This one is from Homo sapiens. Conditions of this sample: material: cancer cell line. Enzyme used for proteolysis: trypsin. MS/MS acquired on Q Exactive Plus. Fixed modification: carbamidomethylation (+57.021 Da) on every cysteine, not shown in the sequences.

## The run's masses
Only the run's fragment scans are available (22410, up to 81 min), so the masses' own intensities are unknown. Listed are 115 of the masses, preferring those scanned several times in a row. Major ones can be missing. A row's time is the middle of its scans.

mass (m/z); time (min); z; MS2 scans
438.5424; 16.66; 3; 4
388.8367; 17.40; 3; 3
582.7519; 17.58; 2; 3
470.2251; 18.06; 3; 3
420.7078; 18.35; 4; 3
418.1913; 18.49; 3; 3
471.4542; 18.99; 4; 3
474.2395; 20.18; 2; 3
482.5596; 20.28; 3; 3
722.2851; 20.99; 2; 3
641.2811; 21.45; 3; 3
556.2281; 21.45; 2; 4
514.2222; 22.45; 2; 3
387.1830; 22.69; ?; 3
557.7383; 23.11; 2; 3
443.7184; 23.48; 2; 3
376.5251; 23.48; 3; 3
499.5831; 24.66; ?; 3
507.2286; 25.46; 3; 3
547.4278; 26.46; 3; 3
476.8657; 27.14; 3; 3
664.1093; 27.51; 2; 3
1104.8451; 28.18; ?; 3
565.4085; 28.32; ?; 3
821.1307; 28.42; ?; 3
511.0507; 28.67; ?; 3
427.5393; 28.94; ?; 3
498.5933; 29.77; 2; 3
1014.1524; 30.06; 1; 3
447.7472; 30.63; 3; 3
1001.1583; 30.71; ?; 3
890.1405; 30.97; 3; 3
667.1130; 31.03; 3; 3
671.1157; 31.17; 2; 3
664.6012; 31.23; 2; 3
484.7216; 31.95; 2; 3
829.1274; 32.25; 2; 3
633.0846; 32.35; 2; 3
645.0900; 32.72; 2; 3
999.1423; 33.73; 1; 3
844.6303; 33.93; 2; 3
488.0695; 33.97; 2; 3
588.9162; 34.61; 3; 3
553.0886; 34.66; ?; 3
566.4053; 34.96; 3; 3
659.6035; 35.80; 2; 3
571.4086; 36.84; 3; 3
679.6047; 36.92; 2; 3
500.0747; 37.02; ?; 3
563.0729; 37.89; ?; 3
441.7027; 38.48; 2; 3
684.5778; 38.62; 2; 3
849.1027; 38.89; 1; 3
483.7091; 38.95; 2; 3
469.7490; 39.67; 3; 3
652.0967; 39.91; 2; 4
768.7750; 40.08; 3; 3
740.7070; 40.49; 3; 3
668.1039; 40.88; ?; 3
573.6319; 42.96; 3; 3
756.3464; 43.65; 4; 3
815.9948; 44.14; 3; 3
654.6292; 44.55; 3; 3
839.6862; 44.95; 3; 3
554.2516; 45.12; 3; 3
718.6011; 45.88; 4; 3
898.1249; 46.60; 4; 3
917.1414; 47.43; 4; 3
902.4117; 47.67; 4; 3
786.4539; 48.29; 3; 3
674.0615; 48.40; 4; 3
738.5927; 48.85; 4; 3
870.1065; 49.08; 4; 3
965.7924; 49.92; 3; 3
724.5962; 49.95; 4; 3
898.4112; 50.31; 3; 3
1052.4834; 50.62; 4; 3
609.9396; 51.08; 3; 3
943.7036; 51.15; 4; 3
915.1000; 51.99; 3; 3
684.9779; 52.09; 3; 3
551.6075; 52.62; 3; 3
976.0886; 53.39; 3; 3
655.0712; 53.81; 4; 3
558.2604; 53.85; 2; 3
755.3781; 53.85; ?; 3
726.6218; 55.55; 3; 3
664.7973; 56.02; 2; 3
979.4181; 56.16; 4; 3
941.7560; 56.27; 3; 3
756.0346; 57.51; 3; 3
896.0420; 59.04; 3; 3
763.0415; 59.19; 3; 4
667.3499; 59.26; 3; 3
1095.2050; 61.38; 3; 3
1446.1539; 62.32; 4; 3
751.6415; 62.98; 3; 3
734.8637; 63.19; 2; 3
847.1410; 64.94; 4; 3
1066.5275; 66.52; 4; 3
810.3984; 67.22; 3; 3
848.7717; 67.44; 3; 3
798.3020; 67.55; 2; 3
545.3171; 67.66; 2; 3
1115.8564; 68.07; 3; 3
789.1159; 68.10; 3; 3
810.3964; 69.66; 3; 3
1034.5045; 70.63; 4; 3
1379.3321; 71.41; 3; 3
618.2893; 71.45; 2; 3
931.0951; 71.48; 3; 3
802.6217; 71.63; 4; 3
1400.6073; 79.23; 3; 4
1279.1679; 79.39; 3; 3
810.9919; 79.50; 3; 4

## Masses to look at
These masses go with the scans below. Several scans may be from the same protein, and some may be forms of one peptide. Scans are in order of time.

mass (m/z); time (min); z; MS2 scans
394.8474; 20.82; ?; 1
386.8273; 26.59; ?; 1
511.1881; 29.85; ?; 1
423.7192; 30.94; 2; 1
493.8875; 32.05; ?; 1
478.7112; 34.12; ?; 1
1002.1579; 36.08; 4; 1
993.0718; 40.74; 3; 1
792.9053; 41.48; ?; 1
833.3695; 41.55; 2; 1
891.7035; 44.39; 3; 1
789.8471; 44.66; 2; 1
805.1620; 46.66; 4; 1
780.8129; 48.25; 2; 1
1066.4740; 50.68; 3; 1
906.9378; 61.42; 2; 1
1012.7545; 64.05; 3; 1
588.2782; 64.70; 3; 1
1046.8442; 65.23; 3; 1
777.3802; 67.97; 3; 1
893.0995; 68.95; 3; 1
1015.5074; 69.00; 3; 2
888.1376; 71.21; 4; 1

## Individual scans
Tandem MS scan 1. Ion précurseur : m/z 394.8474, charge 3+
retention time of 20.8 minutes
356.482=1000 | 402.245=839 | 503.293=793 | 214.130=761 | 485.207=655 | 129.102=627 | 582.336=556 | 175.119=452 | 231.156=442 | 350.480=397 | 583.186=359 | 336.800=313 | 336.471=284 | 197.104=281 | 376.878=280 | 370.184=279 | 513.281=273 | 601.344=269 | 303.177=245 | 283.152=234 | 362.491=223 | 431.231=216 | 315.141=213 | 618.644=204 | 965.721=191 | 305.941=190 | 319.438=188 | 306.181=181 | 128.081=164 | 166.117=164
Matched peaks: 175.119 y1 +R; 303.177 y2 +Q; 402.245 y3 +V; 503.293 y4 +T; 485.207 y8++; 214.130 b2 +RG; 583.186 b5 +S(+79.97)SD; 582.336 y5-H2O; 197.104 b2-NH3; 283.152 b3-H3PO4; 370.184 b4-H3PO4
Candidates, best first: {"RGS(+79.97)SDPTVQR": "70%", "RGSS(+79.97)DPTVQR": "25%"}
Same sequence; the site is what is uncertain.
Source protein: Protein CLEC16A (CLEC16A, Q2KHT3)

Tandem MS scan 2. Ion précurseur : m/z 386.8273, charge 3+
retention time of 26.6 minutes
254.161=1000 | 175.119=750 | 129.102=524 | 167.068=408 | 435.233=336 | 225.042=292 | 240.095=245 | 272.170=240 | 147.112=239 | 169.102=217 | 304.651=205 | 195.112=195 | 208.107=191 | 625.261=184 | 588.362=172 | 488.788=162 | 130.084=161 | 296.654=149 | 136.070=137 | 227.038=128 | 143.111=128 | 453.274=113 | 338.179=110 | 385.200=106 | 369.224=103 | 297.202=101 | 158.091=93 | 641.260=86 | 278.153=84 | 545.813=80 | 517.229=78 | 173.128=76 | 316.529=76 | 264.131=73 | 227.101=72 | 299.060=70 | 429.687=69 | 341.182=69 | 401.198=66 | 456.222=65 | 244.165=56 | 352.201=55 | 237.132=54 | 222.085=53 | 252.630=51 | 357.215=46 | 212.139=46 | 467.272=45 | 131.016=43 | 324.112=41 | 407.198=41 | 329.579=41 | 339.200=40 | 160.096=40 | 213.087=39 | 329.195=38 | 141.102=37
Matched peaks: 147.112 y1 +K; 278.153 y2 +M; 407.198 y3 +E; 252.630 y4++ +P; 254.161 b2 +RP; 401.198 b3 +M(+15.99); 129.102 y1-H2O; 130.084 y1-NH3; 237.132 b2-NH3
Candidates, best first: {"RPM(+15.99)SS(+79.97)PEMK": "80%", "RPM(+15.99)S(+79.97)SPEMK": "15%"}
Same sequence; the site is what is uncertain.
Source protein: Host cell factor 1 (HCFC1, P51610)

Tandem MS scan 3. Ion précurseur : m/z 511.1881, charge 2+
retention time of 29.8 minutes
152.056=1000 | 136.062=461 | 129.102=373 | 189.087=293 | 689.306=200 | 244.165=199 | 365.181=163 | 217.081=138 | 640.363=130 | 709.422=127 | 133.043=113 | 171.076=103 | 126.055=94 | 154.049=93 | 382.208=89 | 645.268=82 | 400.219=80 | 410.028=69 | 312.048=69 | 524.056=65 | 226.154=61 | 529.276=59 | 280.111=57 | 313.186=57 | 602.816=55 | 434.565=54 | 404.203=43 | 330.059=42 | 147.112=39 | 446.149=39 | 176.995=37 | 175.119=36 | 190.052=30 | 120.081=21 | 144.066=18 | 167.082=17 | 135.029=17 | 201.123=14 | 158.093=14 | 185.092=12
Matched peaks: 147.112 y1 +K; 244.165 y2 +P; 645.268 y5 +FSS(+79.97); 217.081 b2 +SE; 129.102 y1-H2O; 226.154 y2-H2O; 313.186 y3-H3PO4; 400.219 y4-H3PO4; 189.087 a2; 120.081 F immonium; 133.043 C(cam) immonium
Candidates, best first: {"SECFSS(+79.97)PK": "85%", "another sequence or form": "15%"}
Source protein: ORC ubiquitin ligase 1 (OBI1, Q5W0B1)

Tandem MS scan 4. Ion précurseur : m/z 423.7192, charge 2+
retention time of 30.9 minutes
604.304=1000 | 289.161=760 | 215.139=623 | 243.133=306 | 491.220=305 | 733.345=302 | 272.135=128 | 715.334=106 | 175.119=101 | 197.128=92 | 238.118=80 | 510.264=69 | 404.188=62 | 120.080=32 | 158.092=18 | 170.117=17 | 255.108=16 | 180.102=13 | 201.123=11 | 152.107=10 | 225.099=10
Matched peaks: 175.119 y1 +R; 289.161 y2 +N; 404.188 y3 +D; 491.220 y4 +S; 604.304 y5 +L; 733.345 y6 +E; 243.133 b2 +LE; 158.092 y1-NH3; 272.135 y2-NH3; 715.334 y6-H2O; 215.139 a2; 201.123 internal-LS
Candidates, best first: {"LELSDNR": "99%"}
Source protein: Acidic leucine-rich nuclear phosphoprotein 32 family member A (ANP32A, P39687)

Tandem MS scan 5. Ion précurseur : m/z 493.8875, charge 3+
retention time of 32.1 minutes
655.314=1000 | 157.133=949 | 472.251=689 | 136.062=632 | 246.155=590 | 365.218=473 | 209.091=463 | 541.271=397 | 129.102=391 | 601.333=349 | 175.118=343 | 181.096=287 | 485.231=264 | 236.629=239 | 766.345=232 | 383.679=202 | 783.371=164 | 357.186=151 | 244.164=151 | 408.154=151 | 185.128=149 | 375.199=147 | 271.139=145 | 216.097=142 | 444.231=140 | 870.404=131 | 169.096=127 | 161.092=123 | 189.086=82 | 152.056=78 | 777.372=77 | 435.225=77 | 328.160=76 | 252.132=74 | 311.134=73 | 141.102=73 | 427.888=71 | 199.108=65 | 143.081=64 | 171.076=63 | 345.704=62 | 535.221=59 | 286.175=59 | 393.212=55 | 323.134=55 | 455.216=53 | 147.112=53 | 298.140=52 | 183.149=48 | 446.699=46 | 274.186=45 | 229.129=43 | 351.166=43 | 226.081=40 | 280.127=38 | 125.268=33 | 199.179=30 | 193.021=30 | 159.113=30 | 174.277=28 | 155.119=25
Matched peaks: 175.118 y1 +R; 246.155 y2 +A; 375.199 y3 +E; 472.251 y4 +P; 236.629 y4++; 535.221 y9++; 298.140 b3 +EPA; 229.129 y2-NH3; 357.186 y3-H2O; 541.271 y5-H3PO4; 271.139 y5-H3PO4++; 655.314 y6-H3PO4; 328.160 y6-H3PO4++; 783.371 y7-H3PO4; 870.404 y8-H3PO4; 209.091 b2-H2O; 280.127 b3-H2O; 393.212 b4-H2O; 199.108 a2; 141.102 internal-PA-CO; 157.133 internal-AI-CO; 161.092 internal-TS-CO; 169.096 internal-PA; 171.076 internal-TS-H2O; 185.128 internal-AI; 189.086 internal-TS; 216.097 internal-SQ; 286.175 internal-AIT
Candidates, best first: {"EPAITSQNS(+79.97)PEAR": "99%"}
Source protein: Transcription elongation factor A protein 1 (TCEA1, P23193)

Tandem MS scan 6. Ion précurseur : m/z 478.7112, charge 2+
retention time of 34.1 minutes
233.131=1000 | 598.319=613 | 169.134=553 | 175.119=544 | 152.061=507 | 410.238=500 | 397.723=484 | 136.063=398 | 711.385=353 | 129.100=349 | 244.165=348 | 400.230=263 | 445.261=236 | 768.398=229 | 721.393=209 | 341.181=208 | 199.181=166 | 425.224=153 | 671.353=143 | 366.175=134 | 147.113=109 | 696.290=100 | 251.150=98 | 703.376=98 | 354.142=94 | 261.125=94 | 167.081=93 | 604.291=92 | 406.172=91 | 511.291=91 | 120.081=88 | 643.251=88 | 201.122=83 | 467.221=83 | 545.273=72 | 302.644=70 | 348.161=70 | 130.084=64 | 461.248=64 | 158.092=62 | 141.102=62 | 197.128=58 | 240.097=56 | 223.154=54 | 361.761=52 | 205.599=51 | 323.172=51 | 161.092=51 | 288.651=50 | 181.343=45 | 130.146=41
Matched peaks: 147.113 y1 +K; 244.165 y2 +P; 696.290 y6; 261.125 b2 +M(+15.99)I; 348.161 b3 +S; 129.100 y1-H2O; 410.238 y4-H3PO4; 511.291 y5-H3PO4; 598.319 y6-H3PO4; 197.128 b2-CH4SO; 233.131 a2
Candidates, best first: {"M(+15.99)ISTPS(+79.97)PK": "70%", "M(+15.99)IST(+79.97)PSPK": "25%"}
Same sequence; the site is what is uncertain.
Source protein: Nuclear cap-binding protein subunit 3 (NCBP3, Q53F19)

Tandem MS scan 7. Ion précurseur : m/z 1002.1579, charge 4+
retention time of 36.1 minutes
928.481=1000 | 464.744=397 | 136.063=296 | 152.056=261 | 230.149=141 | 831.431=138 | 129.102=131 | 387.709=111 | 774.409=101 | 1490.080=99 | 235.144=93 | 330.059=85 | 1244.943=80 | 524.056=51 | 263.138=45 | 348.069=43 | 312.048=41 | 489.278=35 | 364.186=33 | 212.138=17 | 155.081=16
Matched peaks: 489.278 y5; 774.409 y8 +PST; 387.709 y8++; 831.431 y9 +G; 928.481 y10 +P; 464.744 y10++; 263.138 b2 +YV; 364.186 b3 +T; 1244.943 b21-NH3++; 235.144 a2; 155.081 internal-PG; 212.138 internal-TK-H2O; 230.149 internal-TK
Candidates, best first: {"YVTKPNS(+79.97)DDEDDGDEKEDDEEDKDDVPGPSTGGSLR": "50%", "YVT(+79.97)KPNSDDEDDGDEKEDDEEDKDDVPGPSTGGSLR": "10%", "another sequence or form": "40%"}
Same sequence; the site is what is uncertain.
Source protein: Ubiquitin carboxyl-terminal hydrolase 11 (USP11, P51784), if the peptide is right

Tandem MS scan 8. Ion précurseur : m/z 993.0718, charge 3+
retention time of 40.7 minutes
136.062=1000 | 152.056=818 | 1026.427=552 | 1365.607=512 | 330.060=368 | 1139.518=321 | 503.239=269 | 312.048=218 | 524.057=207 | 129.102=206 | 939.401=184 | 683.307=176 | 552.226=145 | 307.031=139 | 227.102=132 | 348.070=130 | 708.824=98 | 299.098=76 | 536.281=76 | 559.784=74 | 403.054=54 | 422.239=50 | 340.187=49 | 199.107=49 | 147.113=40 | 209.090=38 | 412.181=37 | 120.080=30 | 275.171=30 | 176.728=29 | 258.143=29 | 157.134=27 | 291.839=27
Matched peaks: 147.113 y1 +K; 275.171 y2 +Q; 422.239 y3 +F; 536.281 y4 +N; 939.401 y7 +NCE; 1026.427 y8 +S; 1139.518 y9 +L; 1365.607 y11 +PE; 683.307 y11++; 552.226 b9++; 129.102 y1-H2O; 258.143 y2-NH3; 503.239 b9-H3PO4++; 559.784 b10-H3PO4++; 199.107 internal-PE-CO; 209.090 internal-PE-H2O; 227.102 internal-PE; 340.187 internal-PEL; 120.080 F immonium
Candidates, best first: {"KNS(+79.97)VHEQEAINS(+79.97)DPELSNCENFQK": "90%"}
Source protein: Spindle and kinetochore-associated protein 3 (SKA3, Q8IX90)

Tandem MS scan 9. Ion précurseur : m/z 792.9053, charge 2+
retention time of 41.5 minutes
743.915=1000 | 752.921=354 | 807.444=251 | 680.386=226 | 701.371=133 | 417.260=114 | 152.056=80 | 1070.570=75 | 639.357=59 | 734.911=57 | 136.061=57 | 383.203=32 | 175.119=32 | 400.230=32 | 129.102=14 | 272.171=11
Matched peaks: 175.119 y1 +R; 400.230 y4 +PGA; 639.357 y7 +PAA; 807.444 y9 +PA; 417.260 b3 +LFR; 383.203 y4-NH3; 1070.570 y12-H3PO4; 680.386 b6-H3PO4; 743.915 precursor-H3PO4++
Candidates, best first: {"LFRPPS(+79.97)PAPAAPGAR": "90%"}
Source protein: Threonylcarbamoyl-AMP synthase (YRDC, Q86U90)

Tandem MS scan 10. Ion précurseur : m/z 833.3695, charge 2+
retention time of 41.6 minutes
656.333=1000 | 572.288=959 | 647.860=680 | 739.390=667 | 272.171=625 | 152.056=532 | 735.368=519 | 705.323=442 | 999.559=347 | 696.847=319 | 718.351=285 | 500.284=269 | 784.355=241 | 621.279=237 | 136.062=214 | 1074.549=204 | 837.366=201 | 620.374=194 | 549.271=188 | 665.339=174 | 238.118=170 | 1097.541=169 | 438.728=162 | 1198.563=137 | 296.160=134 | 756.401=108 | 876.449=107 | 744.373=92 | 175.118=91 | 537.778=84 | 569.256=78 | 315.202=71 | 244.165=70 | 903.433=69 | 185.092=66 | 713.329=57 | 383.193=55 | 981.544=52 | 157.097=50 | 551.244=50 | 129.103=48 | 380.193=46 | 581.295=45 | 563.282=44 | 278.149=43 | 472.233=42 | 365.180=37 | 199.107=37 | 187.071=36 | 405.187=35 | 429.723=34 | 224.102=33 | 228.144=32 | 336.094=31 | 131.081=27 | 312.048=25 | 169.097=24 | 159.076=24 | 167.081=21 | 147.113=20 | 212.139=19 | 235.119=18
Matched peaks: -
Candidates, best first: unidentified

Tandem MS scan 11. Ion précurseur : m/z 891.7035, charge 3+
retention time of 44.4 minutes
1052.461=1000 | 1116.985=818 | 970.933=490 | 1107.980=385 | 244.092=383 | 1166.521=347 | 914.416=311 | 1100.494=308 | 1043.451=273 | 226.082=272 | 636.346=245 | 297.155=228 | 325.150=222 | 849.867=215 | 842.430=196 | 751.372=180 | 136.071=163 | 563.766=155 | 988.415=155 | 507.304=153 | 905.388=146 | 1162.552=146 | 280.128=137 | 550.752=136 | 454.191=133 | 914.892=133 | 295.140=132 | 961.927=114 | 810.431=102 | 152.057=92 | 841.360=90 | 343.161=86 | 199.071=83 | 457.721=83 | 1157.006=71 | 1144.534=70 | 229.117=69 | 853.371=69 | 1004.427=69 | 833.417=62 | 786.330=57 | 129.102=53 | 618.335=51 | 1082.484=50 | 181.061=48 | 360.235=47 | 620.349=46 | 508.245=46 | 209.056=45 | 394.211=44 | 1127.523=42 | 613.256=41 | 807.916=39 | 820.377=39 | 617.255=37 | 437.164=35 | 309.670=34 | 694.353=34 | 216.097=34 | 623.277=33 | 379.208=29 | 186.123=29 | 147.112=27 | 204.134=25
Matched peaks: 147.112 y1 +K; 360.235 y3 +GR; 507.304 y4 +F; 636.346 y5 +E; 751.372 y6 +D; 457.721 y7++ +Y; 1100.494 y9 +GE; 550.752 y9++; 244.092 b2 +EN; 343.161 b3 +V; 129.102 y1-H2O; 618.335 y5-H2O; 309.670 y5-H2O++; 1082.484 y9-H2O; 849.867 y14-H3PO4++; 970.933 y16-H3PO4++; 1052.461 y17-H3PO4++; 1116.985 y18-H3PO4++; 1166.521 y19-H3PO4++; 226.082 b2-H2O; 325.150 b3-H2O; 454.191 b4-H2O; 617.255 b5-H2O; 508.245 b8-H2O++; 1144.534 b9-H2O; 216.097 a2; 229.117 internal-VE
Candidates, best first: {"ENVEYIEREES(+79.97)DGEYDEFGRK": "99%"}
Source protein: Zinc finger Ran-binding domain-containing protein 2 (ZRANB2, O95218)

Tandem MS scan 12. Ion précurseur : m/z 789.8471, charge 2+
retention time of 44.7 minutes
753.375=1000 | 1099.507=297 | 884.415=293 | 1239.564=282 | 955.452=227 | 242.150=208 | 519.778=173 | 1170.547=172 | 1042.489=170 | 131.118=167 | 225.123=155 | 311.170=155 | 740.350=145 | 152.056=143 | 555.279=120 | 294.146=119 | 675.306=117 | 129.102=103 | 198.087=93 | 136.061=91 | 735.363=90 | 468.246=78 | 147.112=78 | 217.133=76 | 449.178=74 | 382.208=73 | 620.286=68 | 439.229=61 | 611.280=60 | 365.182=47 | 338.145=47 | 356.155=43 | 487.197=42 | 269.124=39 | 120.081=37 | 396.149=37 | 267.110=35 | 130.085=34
Matched peaks: 147.112 y1 +K; 468.246 y4 +SSF; 555.279 y5 +S; 753.375 y7 +PT; 884.415 y8 +M; 955.452 y9 +A; 1042.489 y10 +S; 1099.507 y11 +G; 1170.547 y12 +A; 242.150 b2 +LQ; 129.102 y1-H2O; 130.085 y1-NH3; 735.363 y7-H2O; 1239.564 y13-H3PO4; 620.286 y13-H3PO4++; 225.123 b2-NH3; 311.170 b3-H3PO4; 382.208 b4-H3PO4; 439.229 b5-H3PO4; 120.081 F immonium
Candidates, best first: {"LQS(+79.97)AGSAMPTSSSFK": "99%"}
Source protein: Centrosomal protein of 170 kDa (CEP170, Q5SW79)

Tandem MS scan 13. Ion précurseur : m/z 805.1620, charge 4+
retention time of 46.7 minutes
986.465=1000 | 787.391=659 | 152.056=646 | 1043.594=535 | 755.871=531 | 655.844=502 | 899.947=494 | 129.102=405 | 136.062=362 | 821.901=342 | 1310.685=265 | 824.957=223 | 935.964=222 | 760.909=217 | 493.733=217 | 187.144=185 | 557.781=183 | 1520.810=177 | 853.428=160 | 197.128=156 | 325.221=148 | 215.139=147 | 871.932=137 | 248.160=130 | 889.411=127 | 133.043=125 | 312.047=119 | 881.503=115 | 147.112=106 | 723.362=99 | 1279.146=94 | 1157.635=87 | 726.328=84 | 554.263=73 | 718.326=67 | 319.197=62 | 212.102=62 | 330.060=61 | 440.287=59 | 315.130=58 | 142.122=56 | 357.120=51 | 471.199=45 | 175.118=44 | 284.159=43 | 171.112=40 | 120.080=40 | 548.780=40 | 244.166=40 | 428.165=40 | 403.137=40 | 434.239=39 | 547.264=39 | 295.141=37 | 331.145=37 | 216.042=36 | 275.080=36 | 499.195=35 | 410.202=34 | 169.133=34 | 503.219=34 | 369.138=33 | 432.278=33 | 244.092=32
Matched peaks: 175.118 y1 +R; 889.411 y7; 986.465 y8 +P; 493.733 y8++; 557.781 y9++ +K; 1310.685 y11 +PV; 655.844 y11++; 1520.810 y13 +PI; 760.909 y13++; 824.957 y14++ +K; 881.503 y15++ +I; 1043.594 y18++ +PNL; 853.428 y21+++ +Y(+79.97)DN; 215.139 b2 +IT; 547.264 b6; 548.780 y9-H2O++; 197.128 b2-H2O; 284.159 b3-H2O; 187.144 a2; 212.102 internal-NP; 244.092 internal-EN; 325.221 internal-PVK; 357.120 internal-IY(+79.97); 216.042 Y(ph) immonium
Candidates, best first: {"ITSSSAIY(+79.97)DNPNLIKPIPVKPSENQQQR": "75%", "ITSSS(+79.97)AIYDNPNLIKPIPVKPSENQQQR": "5%", "another sequence or form": "20%"}
Same sequence; the site is what is uncertain.
Source protein: mRNA-decapping enzyme 1B (DCP1B, Q8IZD4), if the peptide is right

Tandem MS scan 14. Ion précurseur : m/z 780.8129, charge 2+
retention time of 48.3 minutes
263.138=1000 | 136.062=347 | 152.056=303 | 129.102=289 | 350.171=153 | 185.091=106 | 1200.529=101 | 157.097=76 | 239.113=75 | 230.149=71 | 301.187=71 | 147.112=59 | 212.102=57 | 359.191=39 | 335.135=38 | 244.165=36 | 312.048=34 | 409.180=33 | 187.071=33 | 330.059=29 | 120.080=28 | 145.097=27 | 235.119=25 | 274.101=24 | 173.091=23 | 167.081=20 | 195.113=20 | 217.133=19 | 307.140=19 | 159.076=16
Matched peaks: -
Candidates, best first: no peptide assigned

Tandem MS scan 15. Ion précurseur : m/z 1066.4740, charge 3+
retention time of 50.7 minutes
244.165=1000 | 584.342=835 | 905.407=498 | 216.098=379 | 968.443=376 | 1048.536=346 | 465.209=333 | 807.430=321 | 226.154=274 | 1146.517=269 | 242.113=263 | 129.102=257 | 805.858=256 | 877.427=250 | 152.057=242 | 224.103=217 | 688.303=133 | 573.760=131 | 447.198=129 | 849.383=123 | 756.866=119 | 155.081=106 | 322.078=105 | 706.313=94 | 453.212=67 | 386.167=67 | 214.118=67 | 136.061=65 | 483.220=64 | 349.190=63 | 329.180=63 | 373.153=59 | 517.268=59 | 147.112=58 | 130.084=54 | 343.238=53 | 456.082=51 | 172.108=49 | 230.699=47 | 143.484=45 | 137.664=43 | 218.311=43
Matched peaks: 147.112 y1 +K; 244.165 y2 +P; 343.238 y3 +V; 584.342 y6 +PGS; 905.407 y9 +PGS(+79.97); 453.212 y9++; 1146.517 y12 +PGS; 573.760 y12++; 216.098 b2 +TN; 329.180 b3 +L; 517.268 b5 +TS; 129.102 y1-H2O; 130.084 y1-NH3; 226.154 y2-H2O; 807.430 y9-H3PO4; 1048.536 y12-H3PO4; 805.858 y18-H3PO4++; 849.383 y19-H3PO4++; 155.081 internal-PG; 224.103 internal-PGS-H2O; 242.113 internal-PGS; 322.078 internal-PGS(+79.97); 483.220 internal-PGSPGS
Candidates, best first: {"TNLTSQSSTTNLPGSPGS(+79.97)PGSPGSPGS(+79.97)PGSVPK": "55%", "TNLTSQSSTTNLPGSPGSPGS(+79.97)PGSPGS(+79.97)PGSVPK": "20%", "TNLTSQSSTTNLPGS(+79.97)PGSPGSPGSPGS(+79.97)PGSVPK": "5%", "another sequence or form": "20%"}
Same sequence; the site is what is uncertain.
Source protein: Serine/threonine-protein phosphatase 4 regulatory subunit 3A (PPP4R3A, Q6IN85)

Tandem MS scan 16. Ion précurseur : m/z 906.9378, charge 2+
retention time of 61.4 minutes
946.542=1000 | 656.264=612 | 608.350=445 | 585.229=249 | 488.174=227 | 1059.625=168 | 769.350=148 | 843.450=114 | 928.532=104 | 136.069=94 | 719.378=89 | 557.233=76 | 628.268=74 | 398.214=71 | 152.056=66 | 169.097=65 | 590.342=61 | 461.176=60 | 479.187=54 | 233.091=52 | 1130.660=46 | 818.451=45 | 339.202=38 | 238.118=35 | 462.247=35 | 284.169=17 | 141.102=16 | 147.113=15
Matched peaks: 147.113 y1 +K; 284.169 y2 +H; 398.214 y4 +GG; 608.350 y6 +PL; 946.542 y9 +PLQ; 1059.625 y10 +L; 1130.660 y11 +A; 719.378 y7-NH3; 488.174 b5-H3PO4; 585.229 b6-H3PO4; 656.264 b7-H3PO4; 769.350 b8-H3PO4; 141.102 internal-PA-CO; 169.097 internal-PA; 339.202 internal-PLQ; 462.247 internal-PLGGH
Candidates, best first: {"(-17.03)-QGSYS(+79.97)PALPLQPLGGHK": "95%", "(-17.03)-QGS(+79.97)YSPALPLQPLGGHK": "5%"}
Same sequence; the site is what is uncertain.
Source protein: Uncharacterized protein C15orf39 (C15orf39, Q6ZRI6)

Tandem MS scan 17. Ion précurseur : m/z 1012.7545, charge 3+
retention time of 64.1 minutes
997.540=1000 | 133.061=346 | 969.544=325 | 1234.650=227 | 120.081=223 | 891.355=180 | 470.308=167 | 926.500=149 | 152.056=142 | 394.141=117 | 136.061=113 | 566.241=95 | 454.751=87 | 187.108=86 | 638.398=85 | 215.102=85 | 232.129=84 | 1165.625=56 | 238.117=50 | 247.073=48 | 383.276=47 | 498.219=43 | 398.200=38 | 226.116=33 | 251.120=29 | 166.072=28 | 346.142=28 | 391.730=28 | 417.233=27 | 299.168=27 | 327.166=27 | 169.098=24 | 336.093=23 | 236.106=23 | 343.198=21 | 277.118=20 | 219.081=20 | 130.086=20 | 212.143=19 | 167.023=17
Matched peaks: 133.061 y1 +N; 232.129 y2 +V; 383.276 b3 +RLL; 470.308 b4 +S; 638.398 b6 +PA; 391.730 b8++ +GS; 926.500 b10 +SG; 997.540 b11 +A; 1165.625 b13 +PA; 215.102 y2-NH3; 454.751 b10-H2O++; 1234.650 b14-H3PO4; 969.544 a11; 169.098 internal-PA; 219.081 internal-MD-CO; 226.116 internal-PAG; 247.073 internal-MD; 277.118 internal-EF; 336.093 internal-PAS(+79.97); 346.142 internal-MDV; 394.141 internal-FMD; 498.219 internal-PPSSE; 120.081 F immonium
Candidates, best first: {"RLLSPAGSSGAPAS(+79.97)PACSS(+79.97)PPSSEFMDVN": "40%", "RLLSPAGSSGAPAS(+79.97)PACSSPPSS(+79.97)EFMDVN": "10%", "RLLSPAGSSGAPAS(+79.97)PACSSPPS(+79.97)SEFMDVN": "10%", "RLLSPAGSSGAPAS(+79.97)PACS(+79.97)SPPSSEFMDVN": "10%", "another sequence or form": "30%"}
Same sequence; the site is what is uncertain.
Source protein: Ubiquitin carboxyl-terminal hydrolase 11 (USP11, P51784), if the peptide is right

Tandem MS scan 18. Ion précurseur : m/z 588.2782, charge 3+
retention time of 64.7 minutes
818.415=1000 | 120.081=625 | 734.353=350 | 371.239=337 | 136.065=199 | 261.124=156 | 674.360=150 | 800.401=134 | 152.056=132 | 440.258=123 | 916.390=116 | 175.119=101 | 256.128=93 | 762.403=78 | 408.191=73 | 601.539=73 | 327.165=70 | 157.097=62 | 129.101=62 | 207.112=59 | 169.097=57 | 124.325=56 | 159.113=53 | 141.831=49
Matched peaks: 175.119 y1 +R; 371.239 y3 +PV; 916.390 y8; 256.128 b3 +SPA; 327.165 b4 +A; 734.353 b7 +PYF; 440.258 y4-H3PO4; 674.360 y6-H3PO4; 818.415 y8-H3PO4; 157.097 a2; 169.097 internal-PA; 261.124 internal-PY; 408.191 internal-PYF; 120.081 F immonium
Candidates, best first: {"SPAAPYFLGSSFS(+79.97)PVR": "95%"}
Source protein: Wee1-like protein kinase (WEE1, P30291)

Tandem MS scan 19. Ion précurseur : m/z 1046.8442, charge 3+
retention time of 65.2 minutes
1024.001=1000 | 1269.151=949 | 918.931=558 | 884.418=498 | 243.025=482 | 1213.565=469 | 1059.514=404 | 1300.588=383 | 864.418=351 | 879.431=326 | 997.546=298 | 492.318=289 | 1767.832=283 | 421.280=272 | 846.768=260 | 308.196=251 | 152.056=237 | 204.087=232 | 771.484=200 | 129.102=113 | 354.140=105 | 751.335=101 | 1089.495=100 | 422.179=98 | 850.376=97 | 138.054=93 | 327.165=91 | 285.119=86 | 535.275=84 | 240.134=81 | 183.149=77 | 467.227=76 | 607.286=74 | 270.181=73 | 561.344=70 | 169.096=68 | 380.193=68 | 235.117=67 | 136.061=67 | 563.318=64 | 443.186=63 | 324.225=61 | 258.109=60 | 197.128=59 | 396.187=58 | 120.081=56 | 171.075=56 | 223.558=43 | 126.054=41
Matched peaks: 422.179 y3 +SCR; 751.335 y6 +SLE; 864.418 y7 +L; 1213.565 y10 +PHD; 607.286 y10++; 1300.588 y11 +S; 1767.832 y16; 884.418 y16++; 918.931 y17-H3PO4++; 1024.001 y19-H3PO4++; 1059.514 y20-H3PO4++; 285.119 b4-H2O; 169.096 internal-AP; 235.117 internal-PH; 258.109 internal-GAE; 308.196 internal-PPI; 324.225 internal-PIL; 421.280 internal-PPIL; 492.318 internal-PPILA
Candidates, best first: {"ASGSLSPPILAPLS(+79.97)PGAEISPHDLSLESCR": "90%"}
Source protein: SH2B adapter protein 1 (SH2B1, Q9NRF2)

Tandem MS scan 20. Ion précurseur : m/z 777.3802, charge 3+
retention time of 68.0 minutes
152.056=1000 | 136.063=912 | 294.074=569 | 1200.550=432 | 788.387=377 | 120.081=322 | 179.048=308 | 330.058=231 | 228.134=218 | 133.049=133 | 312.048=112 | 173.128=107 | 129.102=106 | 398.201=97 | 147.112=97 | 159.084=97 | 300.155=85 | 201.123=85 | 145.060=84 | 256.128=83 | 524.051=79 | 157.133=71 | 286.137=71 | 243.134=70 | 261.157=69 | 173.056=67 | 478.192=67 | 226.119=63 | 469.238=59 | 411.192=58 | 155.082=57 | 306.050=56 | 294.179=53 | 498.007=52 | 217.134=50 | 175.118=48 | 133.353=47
Matched peaks: -
Candidates, best first: no confident match

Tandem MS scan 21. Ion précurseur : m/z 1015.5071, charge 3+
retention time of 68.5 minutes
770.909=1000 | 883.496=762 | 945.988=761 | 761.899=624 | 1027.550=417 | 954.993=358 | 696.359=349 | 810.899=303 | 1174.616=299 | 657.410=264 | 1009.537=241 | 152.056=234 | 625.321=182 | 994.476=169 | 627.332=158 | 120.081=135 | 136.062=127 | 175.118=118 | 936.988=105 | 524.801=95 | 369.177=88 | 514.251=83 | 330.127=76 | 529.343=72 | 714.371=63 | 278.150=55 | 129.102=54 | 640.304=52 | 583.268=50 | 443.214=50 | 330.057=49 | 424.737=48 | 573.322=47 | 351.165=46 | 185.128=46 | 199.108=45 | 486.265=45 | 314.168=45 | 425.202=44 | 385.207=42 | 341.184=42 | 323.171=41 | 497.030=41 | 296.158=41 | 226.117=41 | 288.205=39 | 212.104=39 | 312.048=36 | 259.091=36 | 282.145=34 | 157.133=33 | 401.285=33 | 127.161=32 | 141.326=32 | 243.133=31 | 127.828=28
Matched peaks: 175.118 y1 +R; 288.205 y2 +L; 401.285 y3 +L; 529.343 y5 +GA; 657.410 y7 +GA; 883.496 y9 +PE; 1027.550 y11 +GS; 1174.616 y12 +F; 770.909 y16++; 954.993 y20++; 185.128 b2 +AL; 314.168 b3 +E; 443.214 b4 +E; 514.251 b5 +A; 627.332 b6 +L; 714.371 b7 +S; 385.207 y8-NH3++; 1009.537 y11-H2O; 761.899 y16-H2O++; 945.988 y20-H2O++; 296.158 b3-H2O; 425.202 b4-H2O; 696.359 b7-H2O; 157.133 a2; 199.108 internal-PT; 243.133 internal-LE; 259.091 internal-EE; 282.145 internal-PPS; 330.127 internal-EEA; 369.177 internal-PPSS; 120.081 F immonium
Candidates, best first: {"ALEEALSIQT(+79.97)PPSSPPTAFGSPEGAGALLR": "70%", "ALEEALSIQTPPSS(+79.97)PPTAFGSPEGAGALLR": "10%", "ALEEALSIQTPPSSPPT(+79.97)AFGSPEGAGALLR": "5%", "ALEEALS(+79.97)IQTPPSSPPTAFGSPEGAGALLR": "5%"}
Same sequence; the site is what is uncertain.
Source protein: TNFAIP3-interacting protein 1 (TNIP1, Q15025)

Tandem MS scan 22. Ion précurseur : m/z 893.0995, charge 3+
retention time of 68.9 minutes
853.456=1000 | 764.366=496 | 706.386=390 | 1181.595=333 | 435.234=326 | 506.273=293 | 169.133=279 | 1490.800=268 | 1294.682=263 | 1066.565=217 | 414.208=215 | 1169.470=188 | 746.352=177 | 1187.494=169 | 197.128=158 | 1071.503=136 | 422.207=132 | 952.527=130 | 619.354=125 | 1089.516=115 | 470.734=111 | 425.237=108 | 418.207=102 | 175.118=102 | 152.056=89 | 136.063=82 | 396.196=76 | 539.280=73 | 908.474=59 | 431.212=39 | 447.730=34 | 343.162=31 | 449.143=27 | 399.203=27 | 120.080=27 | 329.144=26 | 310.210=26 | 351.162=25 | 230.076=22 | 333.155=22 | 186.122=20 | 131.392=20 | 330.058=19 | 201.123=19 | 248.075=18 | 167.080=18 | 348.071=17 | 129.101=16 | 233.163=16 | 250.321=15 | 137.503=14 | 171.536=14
Matched peaks: 175.118 y1 +R; 435.234 y3 +PY; 506.273 y4 +A; 619.354 y5 +L; 706.386 y6 +S; 853.456 y7 +F; 952.527 y8 +V; 1066.565 y9 +N; 1181.595 y10 +D; 1294.682 y11 +I; 1490.800 y13 +PV; 908.474 y16++ +PPM; 414.208 b4; 1187.494 b11; 418.207 y3-NH3; 396.196 b4-H2O; 764.366 b8-H3PO4; 431.212 b9-H3PO4++; 1089.516 b11-H3PO4; 1169.470 b11-H2O; 169.133 internal-PV-CO; 197.128 internal-PV; 201.123 internal-SL; 230.076 internal-DN; 310.210 internal-PVI; 329.144 internal-DNV; 343.162 internal-IDN; 425.237 internal-PVID; 449.143 internal-PPSS(+79.97); 539.280 internal-PVIDN; 120.080 F immonium
Candidates, best first: {"EGARPPSS(+79.97)PPMPVIDNVFSLAPYR": "75%", "EGARPPS(+79.97)SPPMPVIDNVFSLAPYR": "20%"}
Same sequence; the site is what is uncertain.
Source protein: Uncharacterized protein C15orf39 (C15orf39, Q6ZRI6)

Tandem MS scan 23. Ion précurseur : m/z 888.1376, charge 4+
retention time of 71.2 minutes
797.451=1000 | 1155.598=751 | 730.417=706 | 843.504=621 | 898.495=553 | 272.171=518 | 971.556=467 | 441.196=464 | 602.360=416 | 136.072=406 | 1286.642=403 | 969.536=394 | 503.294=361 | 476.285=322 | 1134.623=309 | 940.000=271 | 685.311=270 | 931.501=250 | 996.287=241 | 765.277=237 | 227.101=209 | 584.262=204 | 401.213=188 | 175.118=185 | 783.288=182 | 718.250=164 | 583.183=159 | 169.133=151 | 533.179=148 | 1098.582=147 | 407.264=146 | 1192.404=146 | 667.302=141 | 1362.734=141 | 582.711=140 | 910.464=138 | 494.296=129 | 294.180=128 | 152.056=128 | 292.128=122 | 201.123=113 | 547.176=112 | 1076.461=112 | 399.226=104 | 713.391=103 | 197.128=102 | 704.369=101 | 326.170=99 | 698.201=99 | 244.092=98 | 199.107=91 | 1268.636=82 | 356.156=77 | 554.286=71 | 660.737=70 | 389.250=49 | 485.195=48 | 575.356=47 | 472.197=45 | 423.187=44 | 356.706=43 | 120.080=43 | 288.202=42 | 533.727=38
Matched peaks: 175.118 y1 +R; 288.202 y2 +L; 389.250 y3 +T; 503.294 y4 +N; 602.360 y5 +V; 730.417 y6 +Q; 843.504 y7 +L; 971.556 y8 +Q; 1134.623 y9 +Y; 1362.734 y11 +DL; 698.201 b6; 713.391 y6-NH3; 356.706 y6-H2O++; 485.195 b5-H3PO4; 996.287 b10-H3PO4; 547.176 b11-H3PO4++; 1192.404 b12-H3PO4; 660.737 b13-H3PO4++; 718.250 b14-H3PO4++; 326.170 internal-PEV; 441.196 internal-PEVD
Candidates, best first: {"KGS(+79.97)DDDGGDS(+79.97)PVQDIDTPEVDLYQLQVNTLR": "99%"}
Source protein: Histone deacetylase complex subunit SAP30 (SAP30, O75446)

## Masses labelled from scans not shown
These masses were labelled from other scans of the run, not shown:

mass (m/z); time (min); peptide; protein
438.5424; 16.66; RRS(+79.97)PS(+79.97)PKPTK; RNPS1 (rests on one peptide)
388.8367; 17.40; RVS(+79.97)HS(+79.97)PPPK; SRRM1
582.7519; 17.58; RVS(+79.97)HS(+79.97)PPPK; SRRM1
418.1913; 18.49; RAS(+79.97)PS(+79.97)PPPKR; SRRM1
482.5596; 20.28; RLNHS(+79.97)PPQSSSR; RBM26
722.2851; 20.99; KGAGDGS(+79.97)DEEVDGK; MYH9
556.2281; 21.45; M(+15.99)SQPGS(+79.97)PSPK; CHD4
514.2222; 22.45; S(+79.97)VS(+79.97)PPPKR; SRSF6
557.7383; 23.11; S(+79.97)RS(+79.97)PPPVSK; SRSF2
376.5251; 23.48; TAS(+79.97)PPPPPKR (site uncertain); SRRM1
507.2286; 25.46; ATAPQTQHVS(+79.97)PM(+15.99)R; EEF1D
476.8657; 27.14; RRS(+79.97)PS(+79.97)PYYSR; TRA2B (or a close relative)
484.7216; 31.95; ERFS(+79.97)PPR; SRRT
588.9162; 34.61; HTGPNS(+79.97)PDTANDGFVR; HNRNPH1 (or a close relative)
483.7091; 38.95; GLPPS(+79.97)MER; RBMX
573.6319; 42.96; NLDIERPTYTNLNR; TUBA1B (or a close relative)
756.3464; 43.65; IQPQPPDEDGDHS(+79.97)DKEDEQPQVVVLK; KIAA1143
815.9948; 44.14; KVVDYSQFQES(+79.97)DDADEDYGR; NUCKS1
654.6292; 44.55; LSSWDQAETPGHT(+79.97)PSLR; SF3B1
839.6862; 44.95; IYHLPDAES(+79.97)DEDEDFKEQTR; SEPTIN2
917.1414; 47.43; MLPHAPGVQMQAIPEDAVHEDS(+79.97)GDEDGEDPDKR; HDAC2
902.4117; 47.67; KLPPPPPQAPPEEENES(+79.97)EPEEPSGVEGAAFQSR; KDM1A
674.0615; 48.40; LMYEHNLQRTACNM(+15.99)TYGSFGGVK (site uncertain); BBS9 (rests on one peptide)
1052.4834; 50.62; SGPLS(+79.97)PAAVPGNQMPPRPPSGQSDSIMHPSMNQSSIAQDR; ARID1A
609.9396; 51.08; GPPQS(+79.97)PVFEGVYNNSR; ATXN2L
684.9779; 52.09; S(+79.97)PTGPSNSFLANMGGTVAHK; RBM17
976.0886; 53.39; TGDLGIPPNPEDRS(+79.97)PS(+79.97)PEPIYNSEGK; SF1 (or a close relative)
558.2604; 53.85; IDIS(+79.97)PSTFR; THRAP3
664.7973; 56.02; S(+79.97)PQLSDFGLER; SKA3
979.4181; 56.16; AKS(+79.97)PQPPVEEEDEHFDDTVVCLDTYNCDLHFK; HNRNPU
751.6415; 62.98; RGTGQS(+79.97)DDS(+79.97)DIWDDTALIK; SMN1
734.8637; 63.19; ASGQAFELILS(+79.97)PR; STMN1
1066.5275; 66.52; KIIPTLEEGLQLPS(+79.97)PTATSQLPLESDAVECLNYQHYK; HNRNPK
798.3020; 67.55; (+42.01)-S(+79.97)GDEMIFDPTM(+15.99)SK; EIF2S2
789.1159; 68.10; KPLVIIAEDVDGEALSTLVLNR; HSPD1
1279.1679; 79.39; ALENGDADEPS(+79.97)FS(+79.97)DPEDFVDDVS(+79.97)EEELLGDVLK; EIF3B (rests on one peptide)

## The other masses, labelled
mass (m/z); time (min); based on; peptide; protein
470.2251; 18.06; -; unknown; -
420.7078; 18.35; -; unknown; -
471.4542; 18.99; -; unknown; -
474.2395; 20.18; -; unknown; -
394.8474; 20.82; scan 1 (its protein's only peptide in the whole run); RGS(+79.97)SDPTVQR (site uncertain); CLEC16A (rests on one peptide)
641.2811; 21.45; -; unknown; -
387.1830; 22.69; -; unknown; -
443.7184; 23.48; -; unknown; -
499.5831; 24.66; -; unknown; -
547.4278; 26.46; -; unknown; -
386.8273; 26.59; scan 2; RPM(+15.99)SS(+79.97)PEMK (site uncertain); HCFC1
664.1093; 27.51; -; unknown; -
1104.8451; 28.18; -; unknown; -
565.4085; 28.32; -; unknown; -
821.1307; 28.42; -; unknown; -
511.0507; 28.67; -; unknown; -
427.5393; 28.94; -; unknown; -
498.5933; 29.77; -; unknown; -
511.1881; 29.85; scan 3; SECFSS(+79.97)PK; OBI1
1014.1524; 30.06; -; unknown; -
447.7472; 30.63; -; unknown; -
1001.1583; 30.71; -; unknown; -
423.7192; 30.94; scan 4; LELSDNR; ANP32A
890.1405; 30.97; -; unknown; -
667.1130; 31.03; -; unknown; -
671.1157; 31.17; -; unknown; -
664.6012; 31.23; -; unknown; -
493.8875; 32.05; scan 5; EPAITSQNS(+79.97)PEAR; TCEA1
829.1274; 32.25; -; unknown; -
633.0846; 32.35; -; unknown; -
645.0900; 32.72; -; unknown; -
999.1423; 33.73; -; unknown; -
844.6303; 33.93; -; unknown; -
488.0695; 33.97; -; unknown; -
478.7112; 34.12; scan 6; M(+15.99)ISTPS(+79.97)PK (site uncertain); NCBP3
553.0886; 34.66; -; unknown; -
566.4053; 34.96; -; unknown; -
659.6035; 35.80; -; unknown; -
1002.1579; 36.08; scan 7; YVTKPNS(+79.97)DDEDDGDEKEDDEEDKDDVPGPSTGGSLR (only a guess); USP11, if the peptide is right
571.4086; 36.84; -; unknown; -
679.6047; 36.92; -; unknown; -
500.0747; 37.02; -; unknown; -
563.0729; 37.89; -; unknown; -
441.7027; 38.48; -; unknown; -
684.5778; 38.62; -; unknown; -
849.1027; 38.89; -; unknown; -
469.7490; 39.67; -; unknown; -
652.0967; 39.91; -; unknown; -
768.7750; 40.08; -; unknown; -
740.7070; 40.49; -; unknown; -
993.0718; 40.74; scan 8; KNS(+79.97)VHEQEAINS(+79.97)DPELSNCENFQK; SKA3
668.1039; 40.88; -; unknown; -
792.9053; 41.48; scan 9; LFRPPS(+79.97)PAPAAPGAR; YRDC
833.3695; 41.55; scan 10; unknown; -
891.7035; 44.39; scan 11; ENVEYIEREES(+79.97)DGEYDEFGRK; ZRANB2
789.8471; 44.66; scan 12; LQS(+79.97)AGSAMPTSSSFK; CEP170
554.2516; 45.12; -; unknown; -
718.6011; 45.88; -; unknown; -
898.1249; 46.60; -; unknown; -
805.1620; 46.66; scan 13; ITSSSAIY(+79.97)DNPNLIKPIPVKPSENQQQR (uncertain); DCP1B, if the peptide is right
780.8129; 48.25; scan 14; unknown; -
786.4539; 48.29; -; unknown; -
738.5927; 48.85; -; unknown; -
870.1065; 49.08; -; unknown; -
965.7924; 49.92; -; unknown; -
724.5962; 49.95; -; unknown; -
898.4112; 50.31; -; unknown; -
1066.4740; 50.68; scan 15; TNLTSQSSTTNLPGSPGS(+79.97)PGSPGSPGS(+79.97)PGSVPK (site uncertain); PPP4R3A
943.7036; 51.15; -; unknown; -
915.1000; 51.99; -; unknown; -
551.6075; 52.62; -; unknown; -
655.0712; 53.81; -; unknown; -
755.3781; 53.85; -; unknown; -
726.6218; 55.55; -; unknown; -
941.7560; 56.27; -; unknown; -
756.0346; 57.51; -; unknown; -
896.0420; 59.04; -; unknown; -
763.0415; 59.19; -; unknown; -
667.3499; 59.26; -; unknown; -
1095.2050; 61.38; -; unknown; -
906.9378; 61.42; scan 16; (-17.03)-QGSYS(+79.97)PALPLQPLGGHK (site uncertain); C15orf39
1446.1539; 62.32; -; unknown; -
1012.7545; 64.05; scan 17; RLLSPAGSSGAPAS(+79.97)PACSS(+79.97)PPSSEFMDVN (only a guess); USP11, if the peptide is right
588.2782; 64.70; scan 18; SPAAPYFLGSSFS(+79.97)PVR; WEE1
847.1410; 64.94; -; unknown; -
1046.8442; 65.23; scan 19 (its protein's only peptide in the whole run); ASGSLSPPILAPLS(+79.97)PGAEISPHDLSLESCR; SH2B1 (rests on one peptide)
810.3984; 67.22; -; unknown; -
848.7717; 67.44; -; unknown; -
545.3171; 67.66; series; likely a PEG-type polymer or detergent, in a series with steps of C2H4O; -
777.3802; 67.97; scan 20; unknown; -
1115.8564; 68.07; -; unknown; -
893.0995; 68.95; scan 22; EGARPPSS(+79.97)PPMPVIDNVFSLAPYR (site uncertain); C15orf39
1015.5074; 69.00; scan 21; ALEEALSIQT(+79.97)PPSSPPTAFGSPEGAGALLR (site uncertain); TNIP1
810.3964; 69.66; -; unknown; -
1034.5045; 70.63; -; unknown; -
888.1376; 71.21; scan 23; KGS(+79.97)DDDGGDS(+79.97)PVQDIDTPEVDLYQLQVNTLR; SAP30
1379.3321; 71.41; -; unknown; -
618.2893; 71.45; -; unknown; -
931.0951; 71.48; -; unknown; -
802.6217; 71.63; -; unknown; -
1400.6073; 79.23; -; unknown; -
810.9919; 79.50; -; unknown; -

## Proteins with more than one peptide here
- Scans 16 and 22: 2 peptides of Uncharacterized protein C15orf39 (C15orf39, Q6ZRI6). These scans cover residues 295-311 and 490-513 of its 1047 residues.